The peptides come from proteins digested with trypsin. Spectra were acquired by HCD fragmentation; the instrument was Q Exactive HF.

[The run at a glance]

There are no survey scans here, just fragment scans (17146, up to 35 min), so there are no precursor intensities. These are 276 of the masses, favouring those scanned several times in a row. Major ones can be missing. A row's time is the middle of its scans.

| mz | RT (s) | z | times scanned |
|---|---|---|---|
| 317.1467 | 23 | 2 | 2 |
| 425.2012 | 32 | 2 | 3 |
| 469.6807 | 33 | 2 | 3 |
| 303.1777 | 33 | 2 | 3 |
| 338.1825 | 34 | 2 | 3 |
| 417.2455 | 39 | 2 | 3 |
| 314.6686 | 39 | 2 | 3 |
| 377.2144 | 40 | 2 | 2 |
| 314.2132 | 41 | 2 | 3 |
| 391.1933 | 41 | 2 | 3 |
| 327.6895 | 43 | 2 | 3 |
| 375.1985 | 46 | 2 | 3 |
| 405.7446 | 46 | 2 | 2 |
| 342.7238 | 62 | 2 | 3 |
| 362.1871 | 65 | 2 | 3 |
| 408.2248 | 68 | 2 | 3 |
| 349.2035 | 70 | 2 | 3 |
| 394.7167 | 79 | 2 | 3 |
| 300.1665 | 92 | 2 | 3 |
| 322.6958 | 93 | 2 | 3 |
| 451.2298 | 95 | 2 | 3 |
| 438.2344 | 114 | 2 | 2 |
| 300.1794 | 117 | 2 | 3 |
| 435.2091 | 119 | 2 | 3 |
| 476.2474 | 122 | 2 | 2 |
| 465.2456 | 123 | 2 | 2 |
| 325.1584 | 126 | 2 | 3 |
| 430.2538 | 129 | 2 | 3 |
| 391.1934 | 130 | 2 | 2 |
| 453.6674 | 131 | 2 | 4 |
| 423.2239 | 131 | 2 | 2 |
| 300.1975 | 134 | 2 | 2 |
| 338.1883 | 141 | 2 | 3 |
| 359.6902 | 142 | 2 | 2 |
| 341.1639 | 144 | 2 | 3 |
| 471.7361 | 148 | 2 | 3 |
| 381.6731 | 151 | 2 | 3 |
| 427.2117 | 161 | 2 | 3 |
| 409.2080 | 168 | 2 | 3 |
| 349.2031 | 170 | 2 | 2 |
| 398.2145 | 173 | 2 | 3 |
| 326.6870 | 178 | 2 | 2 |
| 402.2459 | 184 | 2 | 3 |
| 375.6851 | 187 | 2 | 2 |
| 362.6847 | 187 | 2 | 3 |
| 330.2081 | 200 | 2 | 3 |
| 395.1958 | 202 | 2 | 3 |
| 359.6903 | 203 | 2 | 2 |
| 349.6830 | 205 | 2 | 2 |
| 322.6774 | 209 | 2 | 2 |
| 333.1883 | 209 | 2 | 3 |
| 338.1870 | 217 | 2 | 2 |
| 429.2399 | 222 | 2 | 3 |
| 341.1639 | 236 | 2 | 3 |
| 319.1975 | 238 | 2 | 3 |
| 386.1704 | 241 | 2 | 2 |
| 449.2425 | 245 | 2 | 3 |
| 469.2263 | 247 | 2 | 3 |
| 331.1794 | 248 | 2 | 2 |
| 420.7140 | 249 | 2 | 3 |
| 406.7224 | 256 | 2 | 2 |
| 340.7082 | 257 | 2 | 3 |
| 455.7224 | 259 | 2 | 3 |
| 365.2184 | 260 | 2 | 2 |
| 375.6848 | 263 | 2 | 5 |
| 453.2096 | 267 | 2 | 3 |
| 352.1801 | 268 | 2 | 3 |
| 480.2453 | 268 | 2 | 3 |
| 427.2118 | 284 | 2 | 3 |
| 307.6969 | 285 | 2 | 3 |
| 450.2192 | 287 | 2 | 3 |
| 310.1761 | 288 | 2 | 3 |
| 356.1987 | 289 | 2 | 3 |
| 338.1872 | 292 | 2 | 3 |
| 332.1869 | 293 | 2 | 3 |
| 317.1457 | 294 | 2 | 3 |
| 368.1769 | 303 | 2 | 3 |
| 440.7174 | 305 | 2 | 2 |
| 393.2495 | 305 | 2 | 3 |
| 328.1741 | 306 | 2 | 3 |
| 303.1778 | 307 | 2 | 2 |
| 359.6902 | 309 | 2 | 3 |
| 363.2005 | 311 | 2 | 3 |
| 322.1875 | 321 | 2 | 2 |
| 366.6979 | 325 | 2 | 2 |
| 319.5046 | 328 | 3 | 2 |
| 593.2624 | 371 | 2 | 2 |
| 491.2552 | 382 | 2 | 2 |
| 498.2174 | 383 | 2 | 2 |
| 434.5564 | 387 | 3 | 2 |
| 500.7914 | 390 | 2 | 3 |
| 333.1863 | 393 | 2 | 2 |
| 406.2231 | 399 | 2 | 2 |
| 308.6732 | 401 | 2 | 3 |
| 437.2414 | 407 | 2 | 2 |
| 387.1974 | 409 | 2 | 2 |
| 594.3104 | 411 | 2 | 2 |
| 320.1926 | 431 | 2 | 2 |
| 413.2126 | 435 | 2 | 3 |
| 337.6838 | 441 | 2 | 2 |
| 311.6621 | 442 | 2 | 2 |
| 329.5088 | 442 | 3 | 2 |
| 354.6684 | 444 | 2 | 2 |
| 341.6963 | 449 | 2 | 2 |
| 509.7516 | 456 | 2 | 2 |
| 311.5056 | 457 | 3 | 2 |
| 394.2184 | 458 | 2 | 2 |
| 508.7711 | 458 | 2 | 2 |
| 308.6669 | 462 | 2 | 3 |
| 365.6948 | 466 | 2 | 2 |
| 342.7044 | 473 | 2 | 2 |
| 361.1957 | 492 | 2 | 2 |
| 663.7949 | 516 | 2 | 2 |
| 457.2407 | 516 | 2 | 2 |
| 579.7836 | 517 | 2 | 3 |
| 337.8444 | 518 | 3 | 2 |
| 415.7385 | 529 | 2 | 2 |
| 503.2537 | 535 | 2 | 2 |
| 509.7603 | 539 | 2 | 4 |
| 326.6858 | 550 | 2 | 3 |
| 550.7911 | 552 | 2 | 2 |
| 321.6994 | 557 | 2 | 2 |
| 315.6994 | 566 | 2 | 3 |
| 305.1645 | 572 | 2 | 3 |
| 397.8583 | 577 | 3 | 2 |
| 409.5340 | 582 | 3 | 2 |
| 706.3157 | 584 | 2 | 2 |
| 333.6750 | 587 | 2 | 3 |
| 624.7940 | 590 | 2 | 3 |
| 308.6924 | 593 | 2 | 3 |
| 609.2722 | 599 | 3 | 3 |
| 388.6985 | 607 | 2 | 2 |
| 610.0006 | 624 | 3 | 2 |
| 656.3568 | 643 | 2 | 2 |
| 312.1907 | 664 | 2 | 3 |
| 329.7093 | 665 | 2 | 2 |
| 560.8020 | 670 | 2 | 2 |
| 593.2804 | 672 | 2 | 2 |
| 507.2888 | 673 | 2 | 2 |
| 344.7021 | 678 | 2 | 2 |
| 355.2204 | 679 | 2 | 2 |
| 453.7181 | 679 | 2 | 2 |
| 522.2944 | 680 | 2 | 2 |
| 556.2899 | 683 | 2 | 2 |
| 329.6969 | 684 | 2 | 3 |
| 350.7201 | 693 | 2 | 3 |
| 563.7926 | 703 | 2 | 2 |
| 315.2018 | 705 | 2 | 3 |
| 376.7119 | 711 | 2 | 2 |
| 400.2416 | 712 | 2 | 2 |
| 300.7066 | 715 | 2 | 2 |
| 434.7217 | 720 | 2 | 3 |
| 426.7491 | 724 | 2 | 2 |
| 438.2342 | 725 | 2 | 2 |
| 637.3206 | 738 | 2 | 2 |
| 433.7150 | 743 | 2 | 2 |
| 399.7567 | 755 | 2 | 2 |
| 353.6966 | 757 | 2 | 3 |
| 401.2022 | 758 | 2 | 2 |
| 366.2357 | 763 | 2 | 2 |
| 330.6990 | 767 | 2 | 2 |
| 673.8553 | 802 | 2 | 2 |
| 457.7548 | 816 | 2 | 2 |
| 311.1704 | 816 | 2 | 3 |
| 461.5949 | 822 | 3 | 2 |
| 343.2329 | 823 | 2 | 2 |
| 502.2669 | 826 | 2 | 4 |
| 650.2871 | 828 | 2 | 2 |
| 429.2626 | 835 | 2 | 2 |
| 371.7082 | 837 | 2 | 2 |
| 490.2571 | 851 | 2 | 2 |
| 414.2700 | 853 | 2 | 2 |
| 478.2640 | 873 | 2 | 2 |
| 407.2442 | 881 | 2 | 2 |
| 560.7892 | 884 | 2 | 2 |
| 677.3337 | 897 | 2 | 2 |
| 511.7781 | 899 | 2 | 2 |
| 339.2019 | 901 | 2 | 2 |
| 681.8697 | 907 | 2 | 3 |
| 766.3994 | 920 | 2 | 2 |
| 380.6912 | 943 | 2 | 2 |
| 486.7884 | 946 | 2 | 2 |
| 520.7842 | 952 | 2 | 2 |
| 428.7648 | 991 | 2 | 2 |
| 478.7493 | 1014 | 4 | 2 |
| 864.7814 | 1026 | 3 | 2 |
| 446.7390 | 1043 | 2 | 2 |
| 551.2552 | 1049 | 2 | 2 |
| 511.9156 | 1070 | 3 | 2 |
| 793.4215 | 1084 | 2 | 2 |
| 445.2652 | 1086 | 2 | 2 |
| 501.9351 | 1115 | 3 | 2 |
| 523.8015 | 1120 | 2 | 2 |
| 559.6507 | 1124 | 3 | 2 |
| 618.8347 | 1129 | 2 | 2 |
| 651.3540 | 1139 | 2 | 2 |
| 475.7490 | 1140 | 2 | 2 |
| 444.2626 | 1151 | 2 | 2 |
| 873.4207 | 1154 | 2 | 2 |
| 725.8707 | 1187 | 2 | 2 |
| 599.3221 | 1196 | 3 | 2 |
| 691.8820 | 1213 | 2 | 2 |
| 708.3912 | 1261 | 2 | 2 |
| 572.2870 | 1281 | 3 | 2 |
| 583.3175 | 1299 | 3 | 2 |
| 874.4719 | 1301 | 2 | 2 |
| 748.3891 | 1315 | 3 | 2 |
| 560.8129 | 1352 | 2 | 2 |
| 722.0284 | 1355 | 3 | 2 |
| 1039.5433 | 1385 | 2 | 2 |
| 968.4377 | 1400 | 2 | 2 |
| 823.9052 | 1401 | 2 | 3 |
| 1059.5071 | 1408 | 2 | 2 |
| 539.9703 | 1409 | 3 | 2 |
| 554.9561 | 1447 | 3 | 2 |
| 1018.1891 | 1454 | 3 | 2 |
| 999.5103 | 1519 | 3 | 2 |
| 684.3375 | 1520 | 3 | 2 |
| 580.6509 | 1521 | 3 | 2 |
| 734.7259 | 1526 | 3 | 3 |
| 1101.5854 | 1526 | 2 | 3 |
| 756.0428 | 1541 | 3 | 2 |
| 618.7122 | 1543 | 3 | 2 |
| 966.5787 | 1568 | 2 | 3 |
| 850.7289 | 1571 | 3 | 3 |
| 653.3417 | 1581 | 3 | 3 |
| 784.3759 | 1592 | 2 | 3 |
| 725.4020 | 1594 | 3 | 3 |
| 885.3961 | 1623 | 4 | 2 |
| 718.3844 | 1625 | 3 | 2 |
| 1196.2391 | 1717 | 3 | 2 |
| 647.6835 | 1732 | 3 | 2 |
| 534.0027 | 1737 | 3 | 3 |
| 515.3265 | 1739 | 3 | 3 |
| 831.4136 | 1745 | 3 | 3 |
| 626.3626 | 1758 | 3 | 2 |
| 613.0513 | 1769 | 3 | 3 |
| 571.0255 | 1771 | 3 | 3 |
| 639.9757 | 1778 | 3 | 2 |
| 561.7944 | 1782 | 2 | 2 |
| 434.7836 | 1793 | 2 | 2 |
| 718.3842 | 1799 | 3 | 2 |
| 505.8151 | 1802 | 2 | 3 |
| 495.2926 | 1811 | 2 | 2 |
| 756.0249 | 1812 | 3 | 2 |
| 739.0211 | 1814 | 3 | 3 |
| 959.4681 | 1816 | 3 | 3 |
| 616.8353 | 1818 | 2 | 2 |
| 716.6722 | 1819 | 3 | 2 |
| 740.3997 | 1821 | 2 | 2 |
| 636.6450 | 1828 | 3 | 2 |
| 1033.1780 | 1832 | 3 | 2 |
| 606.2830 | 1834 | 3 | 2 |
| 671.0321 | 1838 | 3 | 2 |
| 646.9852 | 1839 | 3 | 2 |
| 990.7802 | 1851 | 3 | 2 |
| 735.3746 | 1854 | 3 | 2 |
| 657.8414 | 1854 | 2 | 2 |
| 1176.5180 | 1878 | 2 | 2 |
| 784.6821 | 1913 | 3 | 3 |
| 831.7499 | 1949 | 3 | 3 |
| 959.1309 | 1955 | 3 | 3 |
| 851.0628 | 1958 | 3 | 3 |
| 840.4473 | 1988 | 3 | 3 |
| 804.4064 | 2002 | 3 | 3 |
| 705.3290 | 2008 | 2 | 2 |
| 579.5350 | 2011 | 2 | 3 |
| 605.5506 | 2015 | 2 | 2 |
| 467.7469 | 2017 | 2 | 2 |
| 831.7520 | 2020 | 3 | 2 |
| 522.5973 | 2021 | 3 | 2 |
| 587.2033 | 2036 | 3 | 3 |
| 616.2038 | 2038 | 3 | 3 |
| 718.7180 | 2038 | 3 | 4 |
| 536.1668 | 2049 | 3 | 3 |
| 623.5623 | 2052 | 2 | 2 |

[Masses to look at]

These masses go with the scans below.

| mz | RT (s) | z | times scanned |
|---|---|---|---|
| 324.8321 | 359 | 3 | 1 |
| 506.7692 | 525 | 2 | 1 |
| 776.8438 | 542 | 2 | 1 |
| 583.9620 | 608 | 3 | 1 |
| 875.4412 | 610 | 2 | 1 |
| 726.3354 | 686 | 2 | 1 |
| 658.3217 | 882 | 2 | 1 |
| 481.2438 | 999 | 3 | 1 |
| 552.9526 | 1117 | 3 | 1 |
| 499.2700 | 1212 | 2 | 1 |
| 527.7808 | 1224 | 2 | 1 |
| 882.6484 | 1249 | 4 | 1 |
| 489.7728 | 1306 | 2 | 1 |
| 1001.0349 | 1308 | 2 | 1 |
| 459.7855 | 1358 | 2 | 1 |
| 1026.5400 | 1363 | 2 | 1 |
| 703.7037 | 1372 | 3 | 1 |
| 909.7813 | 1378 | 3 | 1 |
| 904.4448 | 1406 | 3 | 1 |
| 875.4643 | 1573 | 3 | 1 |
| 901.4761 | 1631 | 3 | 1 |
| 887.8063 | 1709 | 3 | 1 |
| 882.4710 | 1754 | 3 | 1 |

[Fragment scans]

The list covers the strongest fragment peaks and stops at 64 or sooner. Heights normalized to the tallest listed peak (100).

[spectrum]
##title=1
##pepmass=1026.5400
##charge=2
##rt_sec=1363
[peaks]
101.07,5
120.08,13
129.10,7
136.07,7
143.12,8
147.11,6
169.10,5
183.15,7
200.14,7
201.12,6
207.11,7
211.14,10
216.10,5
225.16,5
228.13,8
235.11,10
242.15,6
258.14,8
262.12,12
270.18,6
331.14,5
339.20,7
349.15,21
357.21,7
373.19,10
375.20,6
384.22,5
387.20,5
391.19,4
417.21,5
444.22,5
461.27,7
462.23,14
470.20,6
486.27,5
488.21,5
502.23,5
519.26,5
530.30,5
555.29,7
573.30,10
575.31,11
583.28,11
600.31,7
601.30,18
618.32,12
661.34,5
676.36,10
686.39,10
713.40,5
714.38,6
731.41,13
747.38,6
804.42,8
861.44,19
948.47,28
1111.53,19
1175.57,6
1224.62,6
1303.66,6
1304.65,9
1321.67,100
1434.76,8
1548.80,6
Ranking:
1. VGISFNLPLYSGGATNSQVK	low, 50%
2. VGLSFNLPLYSGGATNSQVK	low, 50%
Annotated peaks (best match):
m/z 101.07: immonium Q
m/z 120.08: immonium F
m/z 129.10: a_2
m/z 136.07: immonium Y
m/z 147.11: y_1
m/z 183.15: int(LP-CO)
m/z 200.14: int(NL-CO)
m/z 201.12: int(IS)
m/z 207.11: int(SF-CO)
m/z 211.14: int(LP)
m/z 216.10: int(TN)
m/z 228.13: int(NL)
m/z 235.11: int(SF)
m/z 258.14: int(GIS)
m/z 262.12: int(FN)
m/z 270.18: b_3
m/z 331.14: int(SFN-H2O)
m/z 339.20: b_4-H2O
m/z 349.15: int(SFN)
m/z 357.21: b_4
m/z 375.20: int(FNL)
m/z 461.27: y_4
m/z 462.23: int(ISFN)
m/z 486.27: b_5-H2O
m/z 575.31: y_5
m/z 600.31: b_6-H2O
m/z 601.30: b_6-NH3
m/z 618.32: b_6
m/z 661.34: y_13++
m/z 676.36: y_6
m/z 713.40: b_7-H2O
m/z 714.38: b_7-NH3
m/z 731.41: b_7
m/z 804.42: y_8
m/z 861.44: y_9
m/z 948.47: y_10
m/z 1111.53: y_11
m/z 1224.62: y_12
m/z 1303.66: y_13-H2O
m/z 1304.65: y_13-NH3
m/z 1321.67: y_13
m/z 1434.76: y_14
m/z 1548.80: y_15

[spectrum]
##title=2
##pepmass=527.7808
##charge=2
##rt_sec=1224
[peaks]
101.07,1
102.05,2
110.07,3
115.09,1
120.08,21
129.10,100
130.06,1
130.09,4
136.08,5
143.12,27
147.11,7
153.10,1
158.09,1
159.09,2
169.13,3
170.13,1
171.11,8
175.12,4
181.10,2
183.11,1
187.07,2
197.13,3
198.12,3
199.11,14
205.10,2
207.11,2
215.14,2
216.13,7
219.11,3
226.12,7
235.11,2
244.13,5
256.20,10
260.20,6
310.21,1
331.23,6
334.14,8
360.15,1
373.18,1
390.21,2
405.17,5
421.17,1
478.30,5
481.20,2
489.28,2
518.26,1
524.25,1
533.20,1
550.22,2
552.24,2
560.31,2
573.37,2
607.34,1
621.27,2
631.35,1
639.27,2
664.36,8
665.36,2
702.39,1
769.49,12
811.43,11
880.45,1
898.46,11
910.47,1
Ranking:
1. [+57.0215]-VSFGEFALK	fairly high, 85%
2. another sequence or form	very low, 15%
Annotated peaks:
m/z 102.05: immonium E
m/z 120.08: immonium F
m/z 129.10: a_1
m/z 130.09: y_1-NH3
m/z 147.11: y_1
m/z 187.07: int(GE)
m/z 205.10: int(FG)
m/z 207.11: int(SF-CO)
m/z 216.13: a_2
m/z 219.11: int(FA)
m/z 226.12: b_2-H2O
m/z 235.11: int(SF)
m/z 244.13: b_2
m/z 260.20: y_2
m/z 331.23: y_3
m/z 334.14: int(FGE)
m/z 373.18: b_3-H2O
m/z 405.17: int(GEFA)
m/z 421.17: int(SFGE)
m/z 478.30: y_4
m/z 481.20: int(FGEF)
m/z 607.34: y_5
m/z 664.36: y_6
m/z 811.43: y_7
m/z 880.45: y_8-H2O
m/z 898.46: y_8

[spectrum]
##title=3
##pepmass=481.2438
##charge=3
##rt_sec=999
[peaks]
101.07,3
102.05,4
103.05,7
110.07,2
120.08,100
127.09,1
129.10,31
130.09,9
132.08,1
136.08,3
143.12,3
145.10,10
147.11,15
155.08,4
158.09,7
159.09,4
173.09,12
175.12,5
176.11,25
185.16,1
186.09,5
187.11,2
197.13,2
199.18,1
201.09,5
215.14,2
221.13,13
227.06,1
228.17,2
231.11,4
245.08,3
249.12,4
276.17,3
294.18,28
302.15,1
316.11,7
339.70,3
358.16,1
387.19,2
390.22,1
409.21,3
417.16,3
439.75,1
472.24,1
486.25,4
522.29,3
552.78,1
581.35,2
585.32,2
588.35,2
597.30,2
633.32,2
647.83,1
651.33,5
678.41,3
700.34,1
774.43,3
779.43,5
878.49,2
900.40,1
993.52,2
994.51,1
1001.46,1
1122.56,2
Ranking:
1. FTAEDVKEIDFK	high, 99%
Annotated peaks:
m/z 102.05: immonium E
m/z 120.08: immonium F
m/z 129.10: y_1-H2O
m/z 130.09: y_1-NH3
m/z 145.10: int(TA-CO)
m/z 147.11: y_1
m/z 155.08: int(TA-H2O)
m/z 173.09: int(TA)
m/z 201.09: int(AE)
m/z 221.13: a_2
m/z 227.06: int(ED-H2O)
m/z 228.17: int(VK)
m/z 231.11: b_2-H2O
m/z 245.08: int(ED)
m/z 249.12: b_2
m/z 276.17: y_2-H2O
m/z 294.18: y_2
m/z 302.15: b_3-H2O
m/z 316.11: int(AED)
m/z 358.16: int(EID)
m/z 390.22: y_6++
m/z 409.21: y_3
m/z 417.16: int(TAED)
m/z 439.75: y_7++
m/z 472.24: int(EDVK)
m/z 486.25: int(KEID)
m/z 522.29: y_4
m/z 552.78: y_9-H2O++
m/z 597.30: y_10++
m/z 633.32: y_5-H2O
m/z 647.83: y_11++
m/z 651.33: y_5
m/z 779.43: y_6
m/z 878.49: y_7
m/z 993.52: y_8
m/z 1122.56: y_9

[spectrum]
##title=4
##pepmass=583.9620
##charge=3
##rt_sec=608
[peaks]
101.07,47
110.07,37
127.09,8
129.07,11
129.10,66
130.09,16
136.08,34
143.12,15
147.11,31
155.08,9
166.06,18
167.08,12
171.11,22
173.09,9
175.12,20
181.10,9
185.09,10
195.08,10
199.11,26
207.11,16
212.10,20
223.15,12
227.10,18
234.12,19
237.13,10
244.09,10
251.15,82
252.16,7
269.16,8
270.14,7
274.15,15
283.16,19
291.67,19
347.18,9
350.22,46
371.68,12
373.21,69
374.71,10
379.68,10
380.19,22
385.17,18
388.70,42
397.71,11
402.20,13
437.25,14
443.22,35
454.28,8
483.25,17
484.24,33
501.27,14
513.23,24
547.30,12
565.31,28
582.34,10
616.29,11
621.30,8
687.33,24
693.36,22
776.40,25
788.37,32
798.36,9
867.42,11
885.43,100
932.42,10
Ranking:
1. LHVSQQTAPTADQPEK	high, 99%
Annotated peaks:
m/z 101.07: immonium Q
m/z 110.07: immonium H
m/z 129.10: y_1-H2O
m/z 130.09: y_1-NH3
m/z 147.11: y_1
m/z 155.08: int(TA-H2O)
m/z 171.11: int(PT-CO)
m/z 173.09: int(TA)
m/z 181.10: int(PT-H2O)
m/z 199.11: int(PT)
m/z 223.15: a_2
m/z 227.10: int(PE)
m/z 237.13: int(HV)
m/z 244.09: int(DQ)
m/z 251.15: b_2
m/z 270.14: int(TAP)
m/z 274.15: b_5-H2O++
m/z 283.16: b_5++
m/z 347.18: b_6++
m/z 350.22: b_3
m/z 373.21: y_3
m/z 385.17: int(PTAD)
m/z 388.70: b_7-H2O++
m/z 397.71: b_7++
m/z 437.25: b_4
m/z 443.22: y_8++
m/z 483.25: y_4-H2O
m/z 484.24: y_4-NH3
m/z 501.27: y_4
m/z 513.23: int(PTADQ)
m/z 547.30: b_5-H2O
m/z 565.31: b_5
m/z 616.29: y_5
m/z 687.33: y_6
m/z 693.36: b_6
m/z 776.40: b_7-H2O
m/z 788.37: y_7
m/z 867.42: y_8-H2O
m/z 885.43: y_8

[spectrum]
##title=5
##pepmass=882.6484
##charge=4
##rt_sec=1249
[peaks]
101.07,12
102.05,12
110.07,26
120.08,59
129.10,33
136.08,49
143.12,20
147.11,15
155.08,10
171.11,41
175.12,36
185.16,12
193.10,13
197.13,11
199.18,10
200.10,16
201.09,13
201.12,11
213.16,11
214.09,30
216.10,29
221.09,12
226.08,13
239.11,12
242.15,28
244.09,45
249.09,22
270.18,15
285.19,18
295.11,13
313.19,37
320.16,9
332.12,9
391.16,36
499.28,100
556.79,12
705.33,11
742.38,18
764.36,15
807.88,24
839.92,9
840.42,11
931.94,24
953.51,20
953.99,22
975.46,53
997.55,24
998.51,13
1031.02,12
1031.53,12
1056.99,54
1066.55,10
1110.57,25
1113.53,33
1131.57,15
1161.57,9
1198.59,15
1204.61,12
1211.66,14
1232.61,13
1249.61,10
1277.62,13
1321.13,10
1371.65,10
Ranking:
1. NEFM[+15.9949]TM[+15.9949]TSGTGLLYSTFSHYDDVRPGEVGQR	high, 99%
Annotated peaks:
m/z 101.07: immonium Q
m/z 102.05: immonium E
m/z 110.07: immonium H
m/z 120.08: immonium F
m/z 136.08: immonium Y
m/z 143.12: int(GL-CO)
m/z 155.08: int(PG)
m/z 171.11: int(GL)
m/z 175.12: y_1
m/z 216.10: a_2
m/z 226.08: b_2-H2O
m/z 244.09: b_2
m/z 249.09: int(M[+15.9949]T)
m/z 295.11: int(FM[+15.9949])
m/z 391.16: b_3
m/z 499.28: y_9++
m/z 556.79: y_10++
m/z 742.38: y_7
m/z 764.36: y_13++
m/z 807.88: y_14++
m/z 931.94: y_16++
m/z 975.46: y_17++
m/z 997.55: y_9
m/z 1056.99: y_18++
m/z 1113.53: y_19++
m/z 1161.57: y_20-NH3++
m/z 1198.59: y_21++
m/z 1277.62: y_23++
m/z 1321.13: y_24++
m/z 1371.65: y_25++

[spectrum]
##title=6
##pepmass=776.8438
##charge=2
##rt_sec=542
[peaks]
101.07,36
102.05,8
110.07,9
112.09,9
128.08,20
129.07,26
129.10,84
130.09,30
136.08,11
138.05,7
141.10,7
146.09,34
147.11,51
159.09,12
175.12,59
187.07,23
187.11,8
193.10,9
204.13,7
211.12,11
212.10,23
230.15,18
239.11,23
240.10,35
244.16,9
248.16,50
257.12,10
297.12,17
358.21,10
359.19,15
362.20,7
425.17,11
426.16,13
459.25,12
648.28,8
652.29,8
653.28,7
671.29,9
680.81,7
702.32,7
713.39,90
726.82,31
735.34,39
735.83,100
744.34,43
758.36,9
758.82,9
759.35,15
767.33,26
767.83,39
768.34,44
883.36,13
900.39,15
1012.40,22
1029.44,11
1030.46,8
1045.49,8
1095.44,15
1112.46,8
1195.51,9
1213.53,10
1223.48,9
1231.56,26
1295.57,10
Ranking:
1. QQGEWRDEM[+15.9949]QTK via the M+1 peak	high, 99%
Annotated peaks:
m/z 101.07: a_1
m/z 102.05: immonium E
m/z 112.09: immonium R-NH3
m/z 129.10: y_1-H2O
m/z 130.09: y_1-NH3
m/z 147.11: y_1
m/z 159.09: immonium W
m/z 230.15: y_2-H2O
m/z 239.11: b_2-H2O
m/z 240.10: b_2-NH3
m/z 248.16: y_2
m/z 257.12: b_2
m/z 297.12: b_3-NH3
m/z 358.21: y_3-H2O
m/z 359.19: y_3-NH3
m/z 425.17: b_4-H2O
m/z 426.16: b_4-NH3
m/z 459.25: y_4-CH4SO
m/z 648.28: y_10++
m/z 652.29: y_5
m/z 744.34: prec-CH4SO++
m/z 767.33: y_6
m/z 767.83: prec-NH3++
m/z 768.34: b_6-NH3
m/z 883.36: b_7-NH3
m/z 900.39: b_7
m/z 1012.40: b_8-NH3
m/z 1029.44: b_8
m/z 1231.56: y_10-CH4SO
m/z 1295.57: y_10

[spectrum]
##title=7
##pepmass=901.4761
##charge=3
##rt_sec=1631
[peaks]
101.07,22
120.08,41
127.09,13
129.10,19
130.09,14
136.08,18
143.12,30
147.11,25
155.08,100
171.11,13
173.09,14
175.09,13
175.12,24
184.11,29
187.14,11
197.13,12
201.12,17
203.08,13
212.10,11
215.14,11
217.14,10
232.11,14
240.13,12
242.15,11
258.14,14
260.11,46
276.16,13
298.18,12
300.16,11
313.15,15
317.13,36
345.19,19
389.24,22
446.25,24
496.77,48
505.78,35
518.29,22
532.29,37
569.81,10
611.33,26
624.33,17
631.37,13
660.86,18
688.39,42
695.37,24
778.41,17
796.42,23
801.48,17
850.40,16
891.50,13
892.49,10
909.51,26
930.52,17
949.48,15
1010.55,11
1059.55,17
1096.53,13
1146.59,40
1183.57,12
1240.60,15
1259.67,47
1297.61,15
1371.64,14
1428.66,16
Ranking:
1. [+57.0215]-AMLQDIATLTAGTVISEEIGLELEK	very low, 30%
2. AMLQD[+57.0215]IATLTAGTVISEEIGLELEK	very low, 5%
3. another sequence or form	medium, 65%
Annotated peaks (best match):
m/z 101.07: a_1
m/z 129.10: y_1-H2O
m/z 130.09: y_1-NH3
m/z 147.11: y_1
m/z 232.11: a_2
m/z 258.14: y_2-H2O
m/z 260.11: b_2
m/z 276.16: y_2
m/z 300.16: int(DIA)
m/z 345.19: a_3
m/z 389.24: y_3
m/z 518.29: y_4
m/z 631.37: y_5
m/z 688.39: y_6
m/z 801.48: y_7
m/z 892.49: y_17-H2O++
m/z 930.52: y_8
m/z 1059.55: y_9
m/z 1146.59: y_10
m/z 1259.67: y_11

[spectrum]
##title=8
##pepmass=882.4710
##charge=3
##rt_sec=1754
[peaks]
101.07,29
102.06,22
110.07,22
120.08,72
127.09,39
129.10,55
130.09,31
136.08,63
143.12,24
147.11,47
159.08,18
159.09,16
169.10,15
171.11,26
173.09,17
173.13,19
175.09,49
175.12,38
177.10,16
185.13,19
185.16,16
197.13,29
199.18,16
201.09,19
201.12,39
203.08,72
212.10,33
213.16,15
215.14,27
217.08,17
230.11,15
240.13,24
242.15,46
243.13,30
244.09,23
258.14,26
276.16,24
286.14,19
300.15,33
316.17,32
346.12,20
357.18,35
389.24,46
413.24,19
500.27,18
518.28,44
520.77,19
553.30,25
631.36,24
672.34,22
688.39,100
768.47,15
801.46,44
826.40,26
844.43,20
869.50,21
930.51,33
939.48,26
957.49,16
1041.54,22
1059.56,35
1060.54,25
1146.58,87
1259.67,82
Ranking:
1. AMLQDIATLTAGTVISEEIGLELEK	high, 99%
Annotated peaks:
m/z 101.07: immonium Q
m/z 102.06: immonium E
m/z 129.10: y_1-H2O
m/z 130.09: y_1-NH3
m/z 143.12: int(IG-CO)
m/z 147.11: y_1
m/z 159.08: int(GT)
m/z 171.11: int(IG)
m/z 173.09: int(AT)
m/z 173.13: int(TV-CO)
m/z 175.09: a_2
m/z 185.13: int(IA)
m/z 185.16: int(VI-CO)
m/z 197.13: int(TL-H2O)
m/z 201.12: int(TV)
m/z 203.08: b_2
m/z 212.10: int(TAG-H2O)
m/z 213.16: int(VI)
m/z 215.14: int(TL)
m/z 217.08: int(SE)
m/z 230.11: int(TAG)
m/z 242.15: int(LQ)
m/z 243.13: int(EI)
m/z 244.09: int(QD)
m/z 258.14: y_2-H2O
m/z 276.16: y_2
m/z 300.15: int(DIA)
m/z 316.17: b_3
m/z 346.12: int(SEE)
m/z 357.18: int(LQD)
m/z 389.24: y_3
m/z 413.24: int(EIGL)
m/z 500.27: y_4-H2O
m/z 518.28: y_4
m/z 631.36: y_5
m/z 672.34: b_6
m/z 688.39: y_6
m/z 801.46: y_7
m/z 826.40: b_8-H2O
m/z 844.43: b_8
m/z 930.51: y_8
m/z 1059.56: y_9
m/z 1146.58: y_10
m/z 1259.67: y_11

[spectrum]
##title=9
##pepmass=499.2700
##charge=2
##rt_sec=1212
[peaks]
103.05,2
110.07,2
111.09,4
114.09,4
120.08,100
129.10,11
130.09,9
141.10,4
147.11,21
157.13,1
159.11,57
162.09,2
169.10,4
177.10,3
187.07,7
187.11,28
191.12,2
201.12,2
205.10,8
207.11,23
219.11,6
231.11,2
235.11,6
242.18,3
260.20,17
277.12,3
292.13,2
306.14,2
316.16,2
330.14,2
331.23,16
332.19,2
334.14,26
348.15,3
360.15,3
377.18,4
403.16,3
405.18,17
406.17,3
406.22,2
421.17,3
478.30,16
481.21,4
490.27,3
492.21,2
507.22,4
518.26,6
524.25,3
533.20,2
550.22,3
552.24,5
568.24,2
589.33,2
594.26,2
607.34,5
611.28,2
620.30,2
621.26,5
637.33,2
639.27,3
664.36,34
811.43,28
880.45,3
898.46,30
Against scan 2, the neutral mass is about 57.02 Da lighter. Recurring here: that scan's y_1, y_2, y_3, y_4, y_5, y_6, y_7 and y_8. Shifted by that mass: that scan's b_2 to 187.11.
Ranking:
1. VSFGEFALK	high, 99%
Annotated peaks:
m/z 120.08: immonium F
m/z 129.10: y_1-H2O
m/z 130.09: y_1-NH3
m/z 147.11: y_1
m/z 159.11: a_2
m/z 169.10: b_2-H2O
m/z 177.10: int(FG-CO)
m/z 187.07: int(GE)
m/z 187.11: b_2
m/z 191.12: int(FA-CO)
m/z 205.10: int(FG)
m/z 207.11: int(SF-CO)
m/z 219.11: int(FA)
m/z 235.11: int(SF)
m/z 242.18: y_2-H2O
m/z 260.20: y_2
m/z 277.12: int(EF)
m/z 292.13: int(SFG)
m/z 316.16: b_3-H2O
m/z 330.14: int(EFA-H2O)
m/z 331.23: y_3
m/z 332.19: int(FAL)
m/z 334.14: int(FGE)
m/z 348.15: int(EFA)
m/z 405.18: int(GEFA)
m/z 406.22: y_7++
m/z 421.17: int(SFGE)
m/z 478.30: y_4
m/z 481.21: int(FGEF)
m/z 490.27: prec-H2O++
m/z 589.33: y_5-H2O
m/z 607.34: y_5
m/z 664.36: y_6
m/z 811.43: y_7
m/z 880.45: y_8-H2O
m/z 898.46: y_8

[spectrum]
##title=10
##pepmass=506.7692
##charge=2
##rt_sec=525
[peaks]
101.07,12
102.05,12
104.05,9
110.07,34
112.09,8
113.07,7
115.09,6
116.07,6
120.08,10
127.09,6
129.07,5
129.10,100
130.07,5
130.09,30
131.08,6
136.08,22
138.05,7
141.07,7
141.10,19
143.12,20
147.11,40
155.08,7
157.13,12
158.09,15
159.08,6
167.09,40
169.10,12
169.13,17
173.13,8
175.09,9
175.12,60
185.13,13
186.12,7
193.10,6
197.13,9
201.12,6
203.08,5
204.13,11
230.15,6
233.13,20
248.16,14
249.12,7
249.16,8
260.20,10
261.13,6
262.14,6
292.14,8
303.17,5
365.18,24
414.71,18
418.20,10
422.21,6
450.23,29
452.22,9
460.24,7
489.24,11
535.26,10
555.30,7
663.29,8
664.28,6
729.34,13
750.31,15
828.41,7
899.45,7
Ranking:
1. IAVH[+57.0215]C[+57.0215]TVR	fairly high, 90%
Annotated peaks:
m/z 110.07: immonium H
m/z 112.09: immonium R-NH3
m/z 157.13: a_2
m/z 158.09: y_1-NH3
m/z 175.12: y_1
m/z 185.13: b_2
m/z 365.18: y_5++
m/z 414.71: y_6++
m/z 450.23: y_7++
m/z 535.26: y_4
m/z 729.34: y_5
m/z 828.41: y_6
m/z 899.45: y_7

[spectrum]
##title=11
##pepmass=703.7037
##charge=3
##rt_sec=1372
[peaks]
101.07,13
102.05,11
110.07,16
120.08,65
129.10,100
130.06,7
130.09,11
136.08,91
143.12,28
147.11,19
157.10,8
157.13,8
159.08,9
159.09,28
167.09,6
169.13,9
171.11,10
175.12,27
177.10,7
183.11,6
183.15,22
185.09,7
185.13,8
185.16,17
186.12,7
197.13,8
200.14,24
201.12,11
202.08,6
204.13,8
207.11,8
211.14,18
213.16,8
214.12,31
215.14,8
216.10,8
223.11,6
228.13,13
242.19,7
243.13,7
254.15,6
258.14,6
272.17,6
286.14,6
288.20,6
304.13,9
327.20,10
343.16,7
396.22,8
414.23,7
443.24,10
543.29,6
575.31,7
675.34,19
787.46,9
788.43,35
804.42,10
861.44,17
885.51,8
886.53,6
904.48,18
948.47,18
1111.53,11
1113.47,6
Ranking:
1. [+57.0215]-VGISFNLPLYSGGATNSQVK	medium, 65%
2. [+57.0215]-VGLSFNLPLYSGGATNSQVK	very low, 25%
Annotated peaks (best match):
m/z 101.07: immonium Q
m/z 120.08: immonium F
m/z 129.10: a_1
m/z 130.09: y_1-NH3
m/z 136.08: immonium Y
m/z 143.12: int(GI-CO)
m/z 147.11: y_1
m/z 157.10: b_1
m/z 171.11: int(GI)
m/z 183.11: int(IS-H2O)
m/z 183.15: int(LP-CO)
m/z 186.12: a_2
m/z 200.14: int(NL-CO)
m/z 201.12: int(IS)
m/z 202.08: int(NS)
m/z 211.14: int(LP)
m/z 214.12: b_2
m/z 216.10: int(TN)
m/z 228.13: int(NL)
m/z 258.14: int(GIS)
m/z 327.20: b_3
m/z 396.22: b_4-H2O
m/z 414.23: b_4
m/z 543.29: b_5-H2O
m/z 575.31: y_5
m/z 675.34: b_6
m/z 788.43: b_7
m/z 804.42: y_8
m/z 861.44: y_9
m/z 948.47: y_10
m/z 1111.53: y_11

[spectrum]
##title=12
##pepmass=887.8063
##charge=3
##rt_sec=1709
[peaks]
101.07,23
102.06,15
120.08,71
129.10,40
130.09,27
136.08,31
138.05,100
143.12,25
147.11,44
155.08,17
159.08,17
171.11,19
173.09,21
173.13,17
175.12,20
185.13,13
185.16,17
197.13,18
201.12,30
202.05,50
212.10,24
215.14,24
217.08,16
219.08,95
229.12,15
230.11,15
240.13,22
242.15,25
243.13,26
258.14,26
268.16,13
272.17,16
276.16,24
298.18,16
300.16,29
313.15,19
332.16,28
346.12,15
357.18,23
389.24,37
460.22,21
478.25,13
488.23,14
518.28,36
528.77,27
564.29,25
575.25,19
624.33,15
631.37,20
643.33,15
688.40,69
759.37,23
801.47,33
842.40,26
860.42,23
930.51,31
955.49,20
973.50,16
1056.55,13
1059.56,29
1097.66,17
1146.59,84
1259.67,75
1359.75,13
Against scan 8, this peptide measures about 16.01 Da heavier. Recurring here: that scan's y_4, y_5, y_6, y_7, y_8, y_9, y_10 and y_11. Moved by the same mass: scan 8's b_8 to 860.42.
Ranking:
1. AM[+15.9949]LQDIATLTAGTVISEEIGLELEK	fairly high, 90%
Annotated peaks:
m/z 101.07: immonium Q
m/z 102.06: immonium E
m/z 129.10: y_1-H2O
m/z 130.09: y_1-NH3
m/z 143.12: int(IG-CO)
m/z 147.11: y_1
m/z 155.08: b_2-CH4SO
m/z 159.08: int(GT)
m/z 171.11: int(IG)
m/z 173.09: int(AT)
m/z 173.13: int(TV-CO)
m/z 185.13: int(IA)
m/z 197.13: int(TL-H2O)
m/z 201.12: int(TV)
m/z 212.10: int(TAG-H2O)
m/z 215.14: int(TL)
m/z 217.08: int(SE)
m/z 219.08: b_2
m/z 229.12: int(DI)
m/z 230.11: int(TAG)
m/z 242.15: int(LQ)
m/z 243.13: int(EI)
m/z 258.14: y_2-H2O
m/z 268.16: b_3-CH4SO
m/z 276.16: y_2
m/z 300.16: int(DIA)
m/z 332.16: b_3
m/z 346.12: int(SEE)
m/z 357.18: int(LQD)
m/z 389.24: y_3
m/z 460.22: b_4
m/z 518.28: y_4
m/z 575.25: b_5
m/z 624.33: b_6-CH4SO
m/z 631.37: y_5
m/z 688.40: y_6
m/z 759.37: b_7
m/z 801.47: y_7
m/z 842.40: b_8-H2O
m/z 860.42: b_8
m/z 930.51: y_8
m/z 955.49: b_9-H2O
m/z 973.50: b_9
m/z 1056.55: b_10-H2O
m/z 1059.56: y_9
m/z 1146.59: y_10
m/z 1259.67: y_11

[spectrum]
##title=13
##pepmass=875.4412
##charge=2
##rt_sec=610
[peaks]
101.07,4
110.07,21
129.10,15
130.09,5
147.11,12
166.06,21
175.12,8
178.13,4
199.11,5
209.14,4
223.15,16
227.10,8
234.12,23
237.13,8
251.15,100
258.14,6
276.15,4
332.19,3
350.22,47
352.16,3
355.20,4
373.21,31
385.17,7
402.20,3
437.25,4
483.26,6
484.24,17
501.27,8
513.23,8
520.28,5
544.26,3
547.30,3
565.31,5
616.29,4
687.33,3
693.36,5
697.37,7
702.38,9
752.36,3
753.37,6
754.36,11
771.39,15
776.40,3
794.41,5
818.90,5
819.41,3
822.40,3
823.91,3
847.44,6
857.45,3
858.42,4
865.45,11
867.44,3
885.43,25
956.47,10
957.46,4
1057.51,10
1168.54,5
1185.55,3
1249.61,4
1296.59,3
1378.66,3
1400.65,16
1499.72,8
Same neutral mass as scan 4, at another charge and at about the same time. Recurring here: that scan's b_5, b_6, y_1, y_3, y_4, y_5, y_6 and y_8.
Ranking:
1. LHVSQQTAPTADQPEK	high, 99%
Annotated peaks:
m/z 101.07: immonium Q
m/z 110.07: immonium H
m/z 129.10: y_1-H2O
m/z 130.09: y_1-NH3
m/z 147.11: y_1
m/z 199.11: int(PT)
m/z 209.14: int(HV-CO)
m/z 223.15: a_2
m/z 227.10: int(PE)
m/z 237.13: int(HV)
m/z 251.15: b_2
m/z 258.14: y_2-H2O
m/z 276.15: y_2
m/z 350.22: b_3
m/z 355.20: y_3-H2O
m/z 373.21: y_3
m/z 385.17: int(PTAD)
m/z 437.25: b_4
m/z 483.26: y_4-H2O
m/z 484.24: y_4-NH3
m/z 501.27: y_4
m/z 513.23: int(PTADQ)
m/z 547.30: b_5-H2O
m/z 565.31: b_5
m/z 616.29: y_5
m/z 687.33: y_6
m/z 693.36: b_6
m/z 776.40: b_7-H2O
m/z 794.41: b_7
m/z 818.90: y_15++
m/z 847.44: b_8-H2O
m/z 865.45: b_8
m/z 885.43: y_8
m/z 956.47: y_9
m/z 1057.51: y_10
m/z 1168.54: y_11-NH3
m/z 1185.55: y_11
m/z 1249.61: b_12
m/z 1296.59: y_12-NH3
m/z 1400.65: y_13
m/z 1499.72: y_14

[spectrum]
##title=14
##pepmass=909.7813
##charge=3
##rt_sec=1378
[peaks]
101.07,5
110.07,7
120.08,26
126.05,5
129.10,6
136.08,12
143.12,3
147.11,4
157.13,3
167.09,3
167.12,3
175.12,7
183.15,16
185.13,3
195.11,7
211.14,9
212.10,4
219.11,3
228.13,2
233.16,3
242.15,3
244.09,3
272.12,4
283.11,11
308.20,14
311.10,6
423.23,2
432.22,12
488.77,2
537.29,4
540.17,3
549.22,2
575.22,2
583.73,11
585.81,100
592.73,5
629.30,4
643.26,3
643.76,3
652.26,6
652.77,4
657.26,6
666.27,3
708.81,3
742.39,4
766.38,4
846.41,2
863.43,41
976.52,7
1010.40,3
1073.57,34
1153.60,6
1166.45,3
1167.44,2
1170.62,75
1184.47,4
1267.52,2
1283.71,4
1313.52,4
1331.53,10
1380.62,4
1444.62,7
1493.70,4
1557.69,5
Ranking:
1. M[+15.9949]YNDYLGHSSFILPPLPNTQFTR	high, 99%
Annotated peaks:
m/z 101.07: immonium Q
m/z 110.07: immonium H
m/z 120.08: immonium F
m/z 136.08: immonium Y
m/z 167.12: int(PP-CO)
m/z 175.12: y_1
m/z 183.15: int(LP-CO)
m/z 195.11: int(PP)
m/z 211.14: int(LP)
m/z 212.10: int(PN)
m/z 283.11: a_2
m/z 308.20: int(LPP)
m/z 311.10: b_2
m/z 423.23: y_3
m/z 432.22: y_7++
m/z 488.77: y_8++
m/z 537.29: y_9++
m/z 549.22: b_9++
m/z 583.73: b_10-H2O++
m/z 585.81: y_10++
m/z 592.73: b_10++
m/z 657.26: b_11-H2O++
m/z 666.27: b_11++
m/z 766.38: y_6
m/z 846.41: y_7-NH3
m/z 863.43: y_7
m/z 976.52: y_8
m/z 1010.40: b_8
m/z 1073.57: y_9
m/z 1153.60: y_10-NH3
m/z 1166.45: b_10-H2O
m/z 1167.44: b_10-NH3
m/z 1170.62: y_10
m/z 1184.47: b_10
m/z 1283.71: y_11
m/z 1313.52: b_11-H2O
m/z 1331.53: b_11
m/z 1380.62: b_12-CH4SO
m/z 1444.62: b_12
m/z 1493.70: b_13-CH4SO
m/z 1557.69: b_13

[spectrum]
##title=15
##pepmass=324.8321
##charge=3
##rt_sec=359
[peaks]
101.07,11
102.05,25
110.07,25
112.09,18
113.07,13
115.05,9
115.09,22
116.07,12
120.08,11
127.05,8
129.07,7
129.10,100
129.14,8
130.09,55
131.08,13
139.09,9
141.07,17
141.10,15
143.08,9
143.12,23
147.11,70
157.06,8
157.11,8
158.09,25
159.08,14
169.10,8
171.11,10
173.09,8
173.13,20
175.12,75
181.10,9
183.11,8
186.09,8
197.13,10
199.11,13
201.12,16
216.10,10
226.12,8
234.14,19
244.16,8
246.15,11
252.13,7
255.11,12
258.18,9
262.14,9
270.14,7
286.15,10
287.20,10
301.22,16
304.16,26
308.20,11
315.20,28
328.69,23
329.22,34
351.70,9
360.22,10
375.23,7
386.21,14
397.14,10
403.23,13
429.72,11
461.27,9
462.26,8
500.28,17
Ranking:
1. NSDRPVER	high, 99%
Annotated peaks:
m/z 102.05: immonium E
m/z 112.09: immonium R-NH3
m/z 157.11: y_1-H2O
m/z 158.09: y_1-NH3
m/z 175.12: y_1
m/z 286.15: y_2-H2O
m/z 304.16: y_2
m/z 328.69: y_5++
m/z 386.21: y_6++
m/z 403.23: y_3
m/z 429.72: y_7++
m/z 500.28: y_4

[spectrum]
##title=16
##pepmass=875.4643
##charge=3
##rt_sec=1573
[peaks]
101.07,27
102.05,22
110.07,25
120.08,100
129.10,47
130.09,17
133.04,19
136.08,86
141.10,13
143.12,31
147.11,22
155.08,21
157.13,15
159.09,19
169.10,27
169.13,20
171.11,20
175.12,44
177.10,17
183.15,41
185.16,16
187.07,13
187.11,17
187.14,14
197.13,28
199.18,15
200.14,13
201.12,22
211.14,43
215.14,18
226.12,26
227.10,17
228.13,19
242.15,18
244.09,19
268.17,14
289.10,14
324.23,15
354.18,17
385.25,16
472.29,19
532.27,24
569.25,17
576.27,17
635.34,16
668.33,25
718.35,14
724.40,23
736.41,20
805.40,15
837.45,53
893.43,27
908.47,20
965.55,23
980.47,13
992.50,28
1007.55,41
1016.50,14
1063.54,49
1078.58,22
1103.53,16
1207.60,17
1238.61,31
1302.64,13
Ranking:
1. VPENLDPAGVAPLLC[+57.0215]AGITTYSPLR	high, 99%
Annotated peaks:
m/z 102.05: immonium E
m/z 133.04: immonium C(cam)
m/z 136.08: immonium Y
m/z 169.13: a_2
m/z 175.12: y_1
m/z 197.13: b_2
m/z 226.12: int(PAG)
m/z 228.13: y_4-NH3++
m/z 242.15: int(AGI)
m/z 268.17: int(VAP)
m/z 289.10: int(C[+57.0215]AG)
m/z 324.23: int(PLL)
m/z 385.25: y_3
m/z 472.29: y_4
m/z 569.25: int(PENLD)
m/z 635.34: y_5
m/z 668.33: b_6
m/z 724.40: y_13-NH3++
m/z 736.41: y_6
m/z 837.45: y_7
m/z 893.43: b_9
m/z 992.50: b_10
m/z 1007.55: y_9
m/z 1063.54: b_11
m/z 1078.58: y_10
m/z 1238.61: y_11

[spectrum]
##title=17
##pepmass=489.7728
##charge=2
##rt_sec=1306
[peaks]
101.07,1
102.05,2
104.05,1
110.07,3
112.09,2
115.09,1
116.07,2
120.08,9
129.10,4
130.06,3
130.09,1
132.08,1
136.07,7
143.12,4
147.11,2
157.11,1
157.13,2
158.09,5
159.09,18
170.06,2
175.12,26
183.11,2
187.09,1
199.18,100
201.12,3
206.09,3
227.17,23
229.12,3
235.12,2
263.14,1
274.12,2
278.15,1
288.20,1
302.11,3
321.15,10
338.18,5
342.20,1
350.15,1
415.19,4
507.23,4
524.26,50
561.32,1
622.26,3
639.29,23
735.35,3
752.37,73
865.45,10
Ranking:
1. LILDWYR	high, 99%
Annotated peaks:
m/z 112.09: immonium R-NH3
m/z 136.07: immonium Y
m/z 157.11: y_1-H2O
m/z 158.09: y_1-NH3
m/z 159.09: immonium W
m/z 175.12: y_1
m/z 199.18: a_2
m/z 201.12: int(LD-CO)
m/z 227.17: b_2
m/z 229.12: int(LD)
m/z 274.12: int(DW-CO)
m/z 302.11: int(DW)
m/z 321.15: y_2-NH3
m/z 338.18: y_2
m/z 342.20: int(ILD)
m/z 350.15: int(WY)
m/z 415.19: int(LDW)
m/z 507.23: y_3-NH3
m/z 524.26: y_3
m/z 622.26: y_4-NH3
m/z 639.29: y_4
m/z 735.35: y_5-NH3
m/z 752.37: y_5
m/z 865.45: y_6

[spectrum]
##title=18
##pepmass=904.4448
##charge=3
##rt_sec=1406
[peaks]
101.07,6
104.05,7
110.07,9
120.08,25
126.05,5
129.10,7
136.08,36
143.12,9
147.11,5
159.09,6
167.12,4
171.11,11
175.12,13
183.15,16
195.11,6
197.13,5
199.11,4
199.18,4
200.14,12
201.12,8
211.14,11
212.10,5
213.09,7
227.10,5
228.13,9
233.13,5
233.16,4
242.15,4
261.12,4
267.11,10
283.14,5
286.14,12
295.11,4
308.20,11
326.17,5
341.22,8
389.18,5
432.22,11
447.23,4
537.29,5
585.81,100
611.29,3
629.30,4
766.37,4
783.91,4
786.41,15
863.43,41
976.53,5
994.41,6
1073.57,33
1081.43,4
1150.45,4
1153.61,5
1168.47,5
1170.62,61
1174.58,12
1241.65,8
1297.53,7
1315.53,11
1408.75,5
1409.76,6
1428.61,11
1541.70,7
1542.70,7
Relative to scan 14, the neutral mass is about 16.01 Da lighter. The peaks in common include that scan's y_1, y_6, y_7, y_7++, y_9, y_9++, y_10 and y_10++. Shifted by that mass: scan 14's b_8 to 994.41, b_10 to 1168.47, b_11 to 1315.53, b_12 to 1428.61, b_13 to 1541.70.
Ranking:
1. MYNDYLGHSSFILPPLPNTQFTR	high, 99%
Annotated peaks:
m/z 101.07: immonium Q
m/z 104.05: immonium M
m/z 110.07: immonium H
m/z 120.08: immonium F
m/z 136.08: immonium Y
m/z 143.12: int(LG-CO)
m/z 167.12: int(PP-CO)
m/z 171.11: int(LG)
m/z 175.12: y_1
m/z 183.15: int(LP-CO)
m/z 195.11: int(PP)
m/z 211.14: int(LP)
m/z 212.10: int(PN)
m/z 267.11: a_2
m/z 295.11: b_2
m/z 308.20: int(LPP)
m/z 432.22: y_7++
m/z 537.29: y_9++
m/z 585.81: y_10++
m/z 766.37: y_6
m/z 863.43: y_7
m/z 994.41: b_8
m/z 1073.57: y_9
m/z 1081.43: b_9
m/z 1150.45: b_10-H2O
m/z 1153.61: y_10-NH3
m/z 1168.47: b_10
m/z 1170.62: y_10
m/z 1297.53: b_11-H2O
m/z 1315.53: b_11
m/z 1428.61: b_12
m/z 1541.70: b_13
m/z 1542.70: b_13 isotope

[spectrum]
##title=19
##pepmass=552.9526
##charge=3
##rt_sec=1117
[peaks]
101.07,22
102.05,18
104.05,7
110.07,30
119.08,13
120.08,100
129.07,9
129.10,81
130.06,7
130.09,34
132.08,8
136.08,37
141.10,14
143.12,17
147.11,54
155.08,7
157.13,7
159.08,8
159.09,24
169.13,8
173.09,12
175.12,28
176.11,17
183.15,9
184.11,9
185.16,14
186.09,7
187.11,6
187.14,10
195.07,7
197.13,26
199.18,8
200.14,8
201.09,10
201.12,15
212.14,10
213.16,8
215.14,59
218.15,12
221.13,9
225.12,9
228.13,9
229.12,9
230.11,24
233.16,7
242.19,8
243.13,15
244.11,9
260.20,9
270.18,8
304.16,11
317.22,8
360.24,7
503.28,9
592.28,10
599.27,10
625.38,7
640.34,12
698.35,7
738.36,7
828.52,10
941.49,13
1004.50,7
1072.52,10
Ranking:
1. ELLTQMGMLHADVAK	high, 99%
Annotated peaks:
m/z 101.07: immonium Q
m/z 102.05: a_1
m/z 104.05: immonium M
m/z 110.07: immonium H
m/z 129.10: y_1-H2O
m/z 130.09: y_1-NH3
m/z 147.11: y_1
m/z 200.14: y_2-H2O
m/z 201.12: y_2-NH3
m/z 215.14: a_2
m/z 218.15: y_2
m/z 225.12: b_2-H2O
m/z 243.13: b_2
m/z 317.22: y_3
m/z 503.28: y_5
m/z 592.28: y_11-NH3++
m/z 640.34: y_6
m/z 698.35: b_6-H2O
m/z 941.49: y_9
m/z 1072.52: y_10

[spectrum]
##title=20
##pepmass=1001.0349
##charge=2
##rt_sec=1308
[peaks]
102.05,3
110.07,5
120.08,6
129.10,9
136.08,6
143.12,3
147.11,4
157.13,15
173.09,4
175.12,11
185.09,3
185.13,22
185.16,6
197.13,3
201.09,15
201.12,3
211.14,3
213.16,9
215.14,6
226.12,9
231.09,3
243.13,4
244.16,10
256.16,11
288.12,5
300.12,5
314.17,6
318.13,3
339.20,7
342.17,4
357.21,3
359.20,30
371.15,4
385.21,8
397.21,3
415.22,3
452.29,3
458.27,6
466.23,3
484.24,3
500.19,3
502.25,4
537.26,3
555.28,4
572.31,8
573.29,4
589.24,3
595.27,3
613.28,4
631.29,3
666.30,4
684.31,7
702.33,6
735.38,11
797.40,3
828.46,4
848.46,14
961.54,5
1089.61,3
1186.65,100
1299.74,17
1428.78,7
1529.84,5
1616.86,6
Ranking:
1. AIAESTELPQILYNVPSR	high, 99%
Annotated peaks:
m/z 102.05: immonium E
m/z 136.08: immonium Y
m/z 157.13: a_2
m/z 173.09: int(AE-CO)
m/z 175.12: y_1
m/z 185.09: int(PS)
m/z 185.13: b_2
m/z 197.13: int(VP)
m/z 201.09: int(AE)
m/z 211.14: int(LP)
m/z 215.14: int(EL-CO)
m/z 226.12: int(PQ)
m/z 231.09: int(TE)
m/z 243.13: int(EL)
m/z 256.16: b_3
m/z 288.12: int(AES)
m/z 300.12: int(EST-H2O)
m/z 314.17: int(IAE)
m/z 318.13: int(EST)
m/z 339.20: int(LPQ)
m/z 342.17: y_3-NH3
m/z 357.21: a_4
m/z 359.20: y_3
m/z 385.21: b_4
m/z 452.29: int(LPQI)
m/z 458.27: y_4
m/z 555.28: b_6-H2O
m/z 572.31: y_5
m/z 573.29: b_6
m/z 684.31: b_7-H2O
m/z 702.33: b_7
m/z 735.38: y_6
m/z 797.40: b_8-H2O
m/z 848.46: y_7
m/z 961.54: y_8
m/z 1089.61: y_9
m/z 1186.65: y_10
m/z 1299.74: y_11
m/z 1428.78: y_12
m/z 1529.84: y_13
m/z 1616.86: y_14

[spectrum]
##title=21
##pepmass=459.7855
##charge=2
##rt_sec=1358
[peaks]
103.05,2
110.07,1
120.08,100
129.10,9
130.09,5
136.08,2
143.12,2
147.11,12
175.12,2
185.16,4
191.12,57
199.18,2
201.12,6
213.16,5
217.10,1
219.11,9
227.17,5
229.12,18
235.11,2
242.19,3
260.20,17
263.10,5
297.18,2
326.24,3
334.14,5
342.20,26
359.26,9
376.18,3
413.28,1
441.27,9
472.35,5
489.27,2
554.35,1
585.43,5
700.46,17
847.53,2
Ranking:
1. AFDLLVLK	high, 99%
Annotated peaks:
m/z 120.08: immonium F
m/z 129.10: y_1-H2O
m/z 130.09: y_1-NH3
m/z 147.11: y_1
m/z 185.16: int(LV-CO)
m/z 191.12: a_2
m/z 199.18: int(LL-CO)
m/z 201.12: int(DL-CO)
m/z 213.16: int(LV)
m/z 219.11: b_2
m/z 227.17: int(LL)
m/z 229.12: int(DL)
m/z 235.11: int(FD-CO)
m/z 242.19: y_2-H2O
m/z 260.20: y_2
m/z 263.10: int(FD)
m/z 326.24: int(LLV)
m/z 334.14: b_3
m/z 342.20: int(DLL)
m/z 359.26: y_3
m/z 376.18: int(FDL)
m/z 441.27: int(DLLV)
m/z 472.35: y_4
m/z 489.27: int(FDLL)
m/z 585.43: y_5
m/z 700.46: y_6
m/z 847.53: y_7

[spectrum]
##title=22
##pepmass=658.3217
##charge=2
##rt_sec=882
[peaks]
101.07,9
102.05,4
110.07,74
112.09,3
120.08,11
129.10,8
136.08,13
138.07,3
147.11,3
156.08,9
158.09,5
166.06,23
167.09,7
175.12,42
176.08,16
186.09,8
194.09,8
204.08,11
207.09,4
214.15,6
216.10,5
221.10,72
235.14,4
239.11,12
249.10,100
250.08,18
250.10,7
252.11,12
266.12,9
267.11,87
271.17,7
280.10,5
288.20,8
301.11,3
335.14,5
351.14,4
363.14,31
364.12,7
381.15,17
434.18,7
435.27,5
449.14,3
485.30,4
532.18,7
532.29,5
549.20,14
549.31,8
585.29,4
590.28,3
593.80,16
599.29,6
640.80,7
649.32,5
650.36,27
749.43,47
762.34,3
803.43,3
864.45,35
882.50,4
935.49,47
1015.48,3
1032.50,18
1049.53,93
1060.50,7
Ranking:
1. EHNADVTNFIR	high, 99%
Annotated peaks:
m/z 102.05: a_1
m/z 110.07: immonium H
m/z 112.09: immonium R-NH3
m/z 120.08: immonium F
m/z 158.09: y_1-NH3
m/z 175.12: y_1
m/z 186.09: int(NA)
m/z 216.10: int(TN)
m/z 239.11: a_2
m/z 249.10: b_2-H2O
m/z 252.11: int(HN)
m/z 267.11: b_2
m/z 271.17: y_2-NH3
m/z 288.20: y_2
m/z 301.11: int(NAD)
m/z 363.14: b_3-H2O
m/z 364.12: b_3-NH3
m/z 381.15: b_3
m/z 434.18: b_4-H2O
m/z 435.27: y_3
m/z 532.29: y_4-NH3
m/z 549.20: b_5-H2O
m/z 549.31: y_4
m/z 585.29: y_10-NH3++
m/z 593.80: y_10++
m/z 649.32: prec-H2O++
m/z 650.36: y_5
m/z 749.43: y_6
m/z 864.45: y_7
m/z 935.49: y_8
m/z 1032.50: y_9-NH3
m/z 1049.53: y_9

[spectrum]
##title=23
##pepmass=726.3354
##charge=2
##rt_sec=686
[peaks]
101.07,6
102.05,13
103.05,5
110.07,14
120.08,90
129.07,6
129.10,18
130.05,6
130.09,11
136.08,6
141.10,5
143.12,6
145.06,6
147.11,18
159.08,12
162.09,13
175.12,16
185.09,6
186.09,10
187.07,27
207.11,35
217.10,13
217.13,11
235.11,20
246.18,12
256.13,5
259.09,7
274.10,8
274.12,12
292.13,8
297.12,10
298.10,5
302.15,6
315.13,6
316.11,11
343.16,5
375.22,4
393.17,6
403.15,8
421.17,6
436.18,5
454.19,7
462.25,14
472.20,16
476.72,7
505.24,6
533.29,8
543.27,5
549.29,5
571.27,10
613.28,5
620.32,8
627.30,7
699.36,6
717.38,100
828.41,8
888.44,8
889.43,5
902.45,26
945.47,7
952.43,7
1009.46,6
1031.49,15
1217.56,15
Ranking:
1. FSGEEGQPSASEVK	high, 99%
Annotated peaks:
m/z 101.07: immonium Q
m/z 102.05: immonium E
m/z 120.08: immonium F
m/z 129.10: y_1-H2O
m/z 130.09: y_1-NH3
m/z 145.06: int(SG)
m/z 147.11: y_1
m/z 159.08: int(SA)
m/z 185.09: int(PS)
m/z 186.09: int(GQ)
m/z 187.07: int(GE)
m/z 207.11: a_2
m/z 217.10: b_2-H2O
m/z 235.11: b_2
m/z 246.18: y_2
m/z 256.13: int(PSA)
m/z 259.09: int(EE)
m/z 274.10: int(SGE)
m/z 274.12: b_3-H2O
m/z 292.13: b_3
m/z 297.12: int(EGQ-H2O)
m/z 298.10: int(GEE-H2O)
m/z 315.13: int(EGQ)
m/z 316.11: int(GEE)
m/z 343.16: int(PSAS)
m/z 375.22: y_3
m/z 393.17: a_4
m/z 421.17: b_4
m/z 462.25: y_4
m/z 472.20: int(PSASE)
m/z 533.29: y_5
m/z 571.27: int(PSASEV)
m/z 620.32: y_6
m/z 699.36: y_7-H2O
m/z 717.38: y_7
m/z 828.41: y_8-NH3
m/z 902.45: y_9
m/z 1031.49: y_10
m/z 1217.56: y_12

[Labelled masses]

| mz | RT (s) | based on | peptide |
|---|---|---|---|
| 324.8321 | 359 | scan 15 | NSDRPVER |
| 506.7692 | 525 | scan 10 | IAVH[+57.0215]C[+57.0215]TVR |
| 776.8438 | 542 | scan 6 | QQGEWRDEM[+15.9949]QTK via the M+1 peak |
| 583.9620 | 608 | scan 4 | LHVSQQTAPTADQPEK |
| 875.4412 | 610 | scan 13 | LHVSQQTAPTADQPEK |
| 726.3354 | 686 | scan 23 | FSGEEGQPSASEVK |
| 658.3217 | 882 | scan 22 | EHNADVTNFIR |
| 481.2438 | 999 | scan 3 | FTAEDVKEIDFK |
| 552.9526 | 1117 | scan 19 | ELLTQMGMLHADVAK |
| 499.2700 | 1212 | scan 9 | VSFGEFALK |
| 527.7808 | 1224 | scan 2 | [+57.0215]-VSFGEFALK |
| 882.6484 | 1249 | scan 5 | NEFM[+15.9949]TM[+15.9949]TSGTGLLYSTFSHYDDVRPGEVGQR |
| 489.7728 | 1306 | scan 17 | LILDWYR |
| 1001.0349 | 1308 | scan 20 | AIAESTELPQILYNVPSR |
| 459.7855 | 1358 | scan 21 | AFDLLVLK |
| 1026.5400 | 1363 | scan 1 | VGISFNLPLYSGGATNSQVK (I or L uncertain) |
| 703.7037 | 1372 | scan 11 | [+57.0215]-VGISFNLPLYSGGATNSQVK (I or L uncertain) |
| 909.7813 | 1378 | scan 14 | M[+15.9949]YNDYLGHSSFILPPLPNTQFTR |
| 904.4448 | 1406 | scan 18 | MYNDYLGHSSFILPPLPNTQFTR |
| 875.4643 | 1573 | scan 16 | VPENLDPAGVAPLLC[+57.0215]AGITTYSPLR |
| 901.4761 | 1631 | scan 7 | [+57.0215]-AMLQDIATLTAGTVISEEIGLELEK (only a guess) |
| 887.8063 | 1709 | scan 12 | AM[+15.9949]LQDIATLTAGTVISEEIGLELEK |
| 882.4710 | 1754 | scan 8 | AMLQDIATLTAGTVISEEIGLELEK |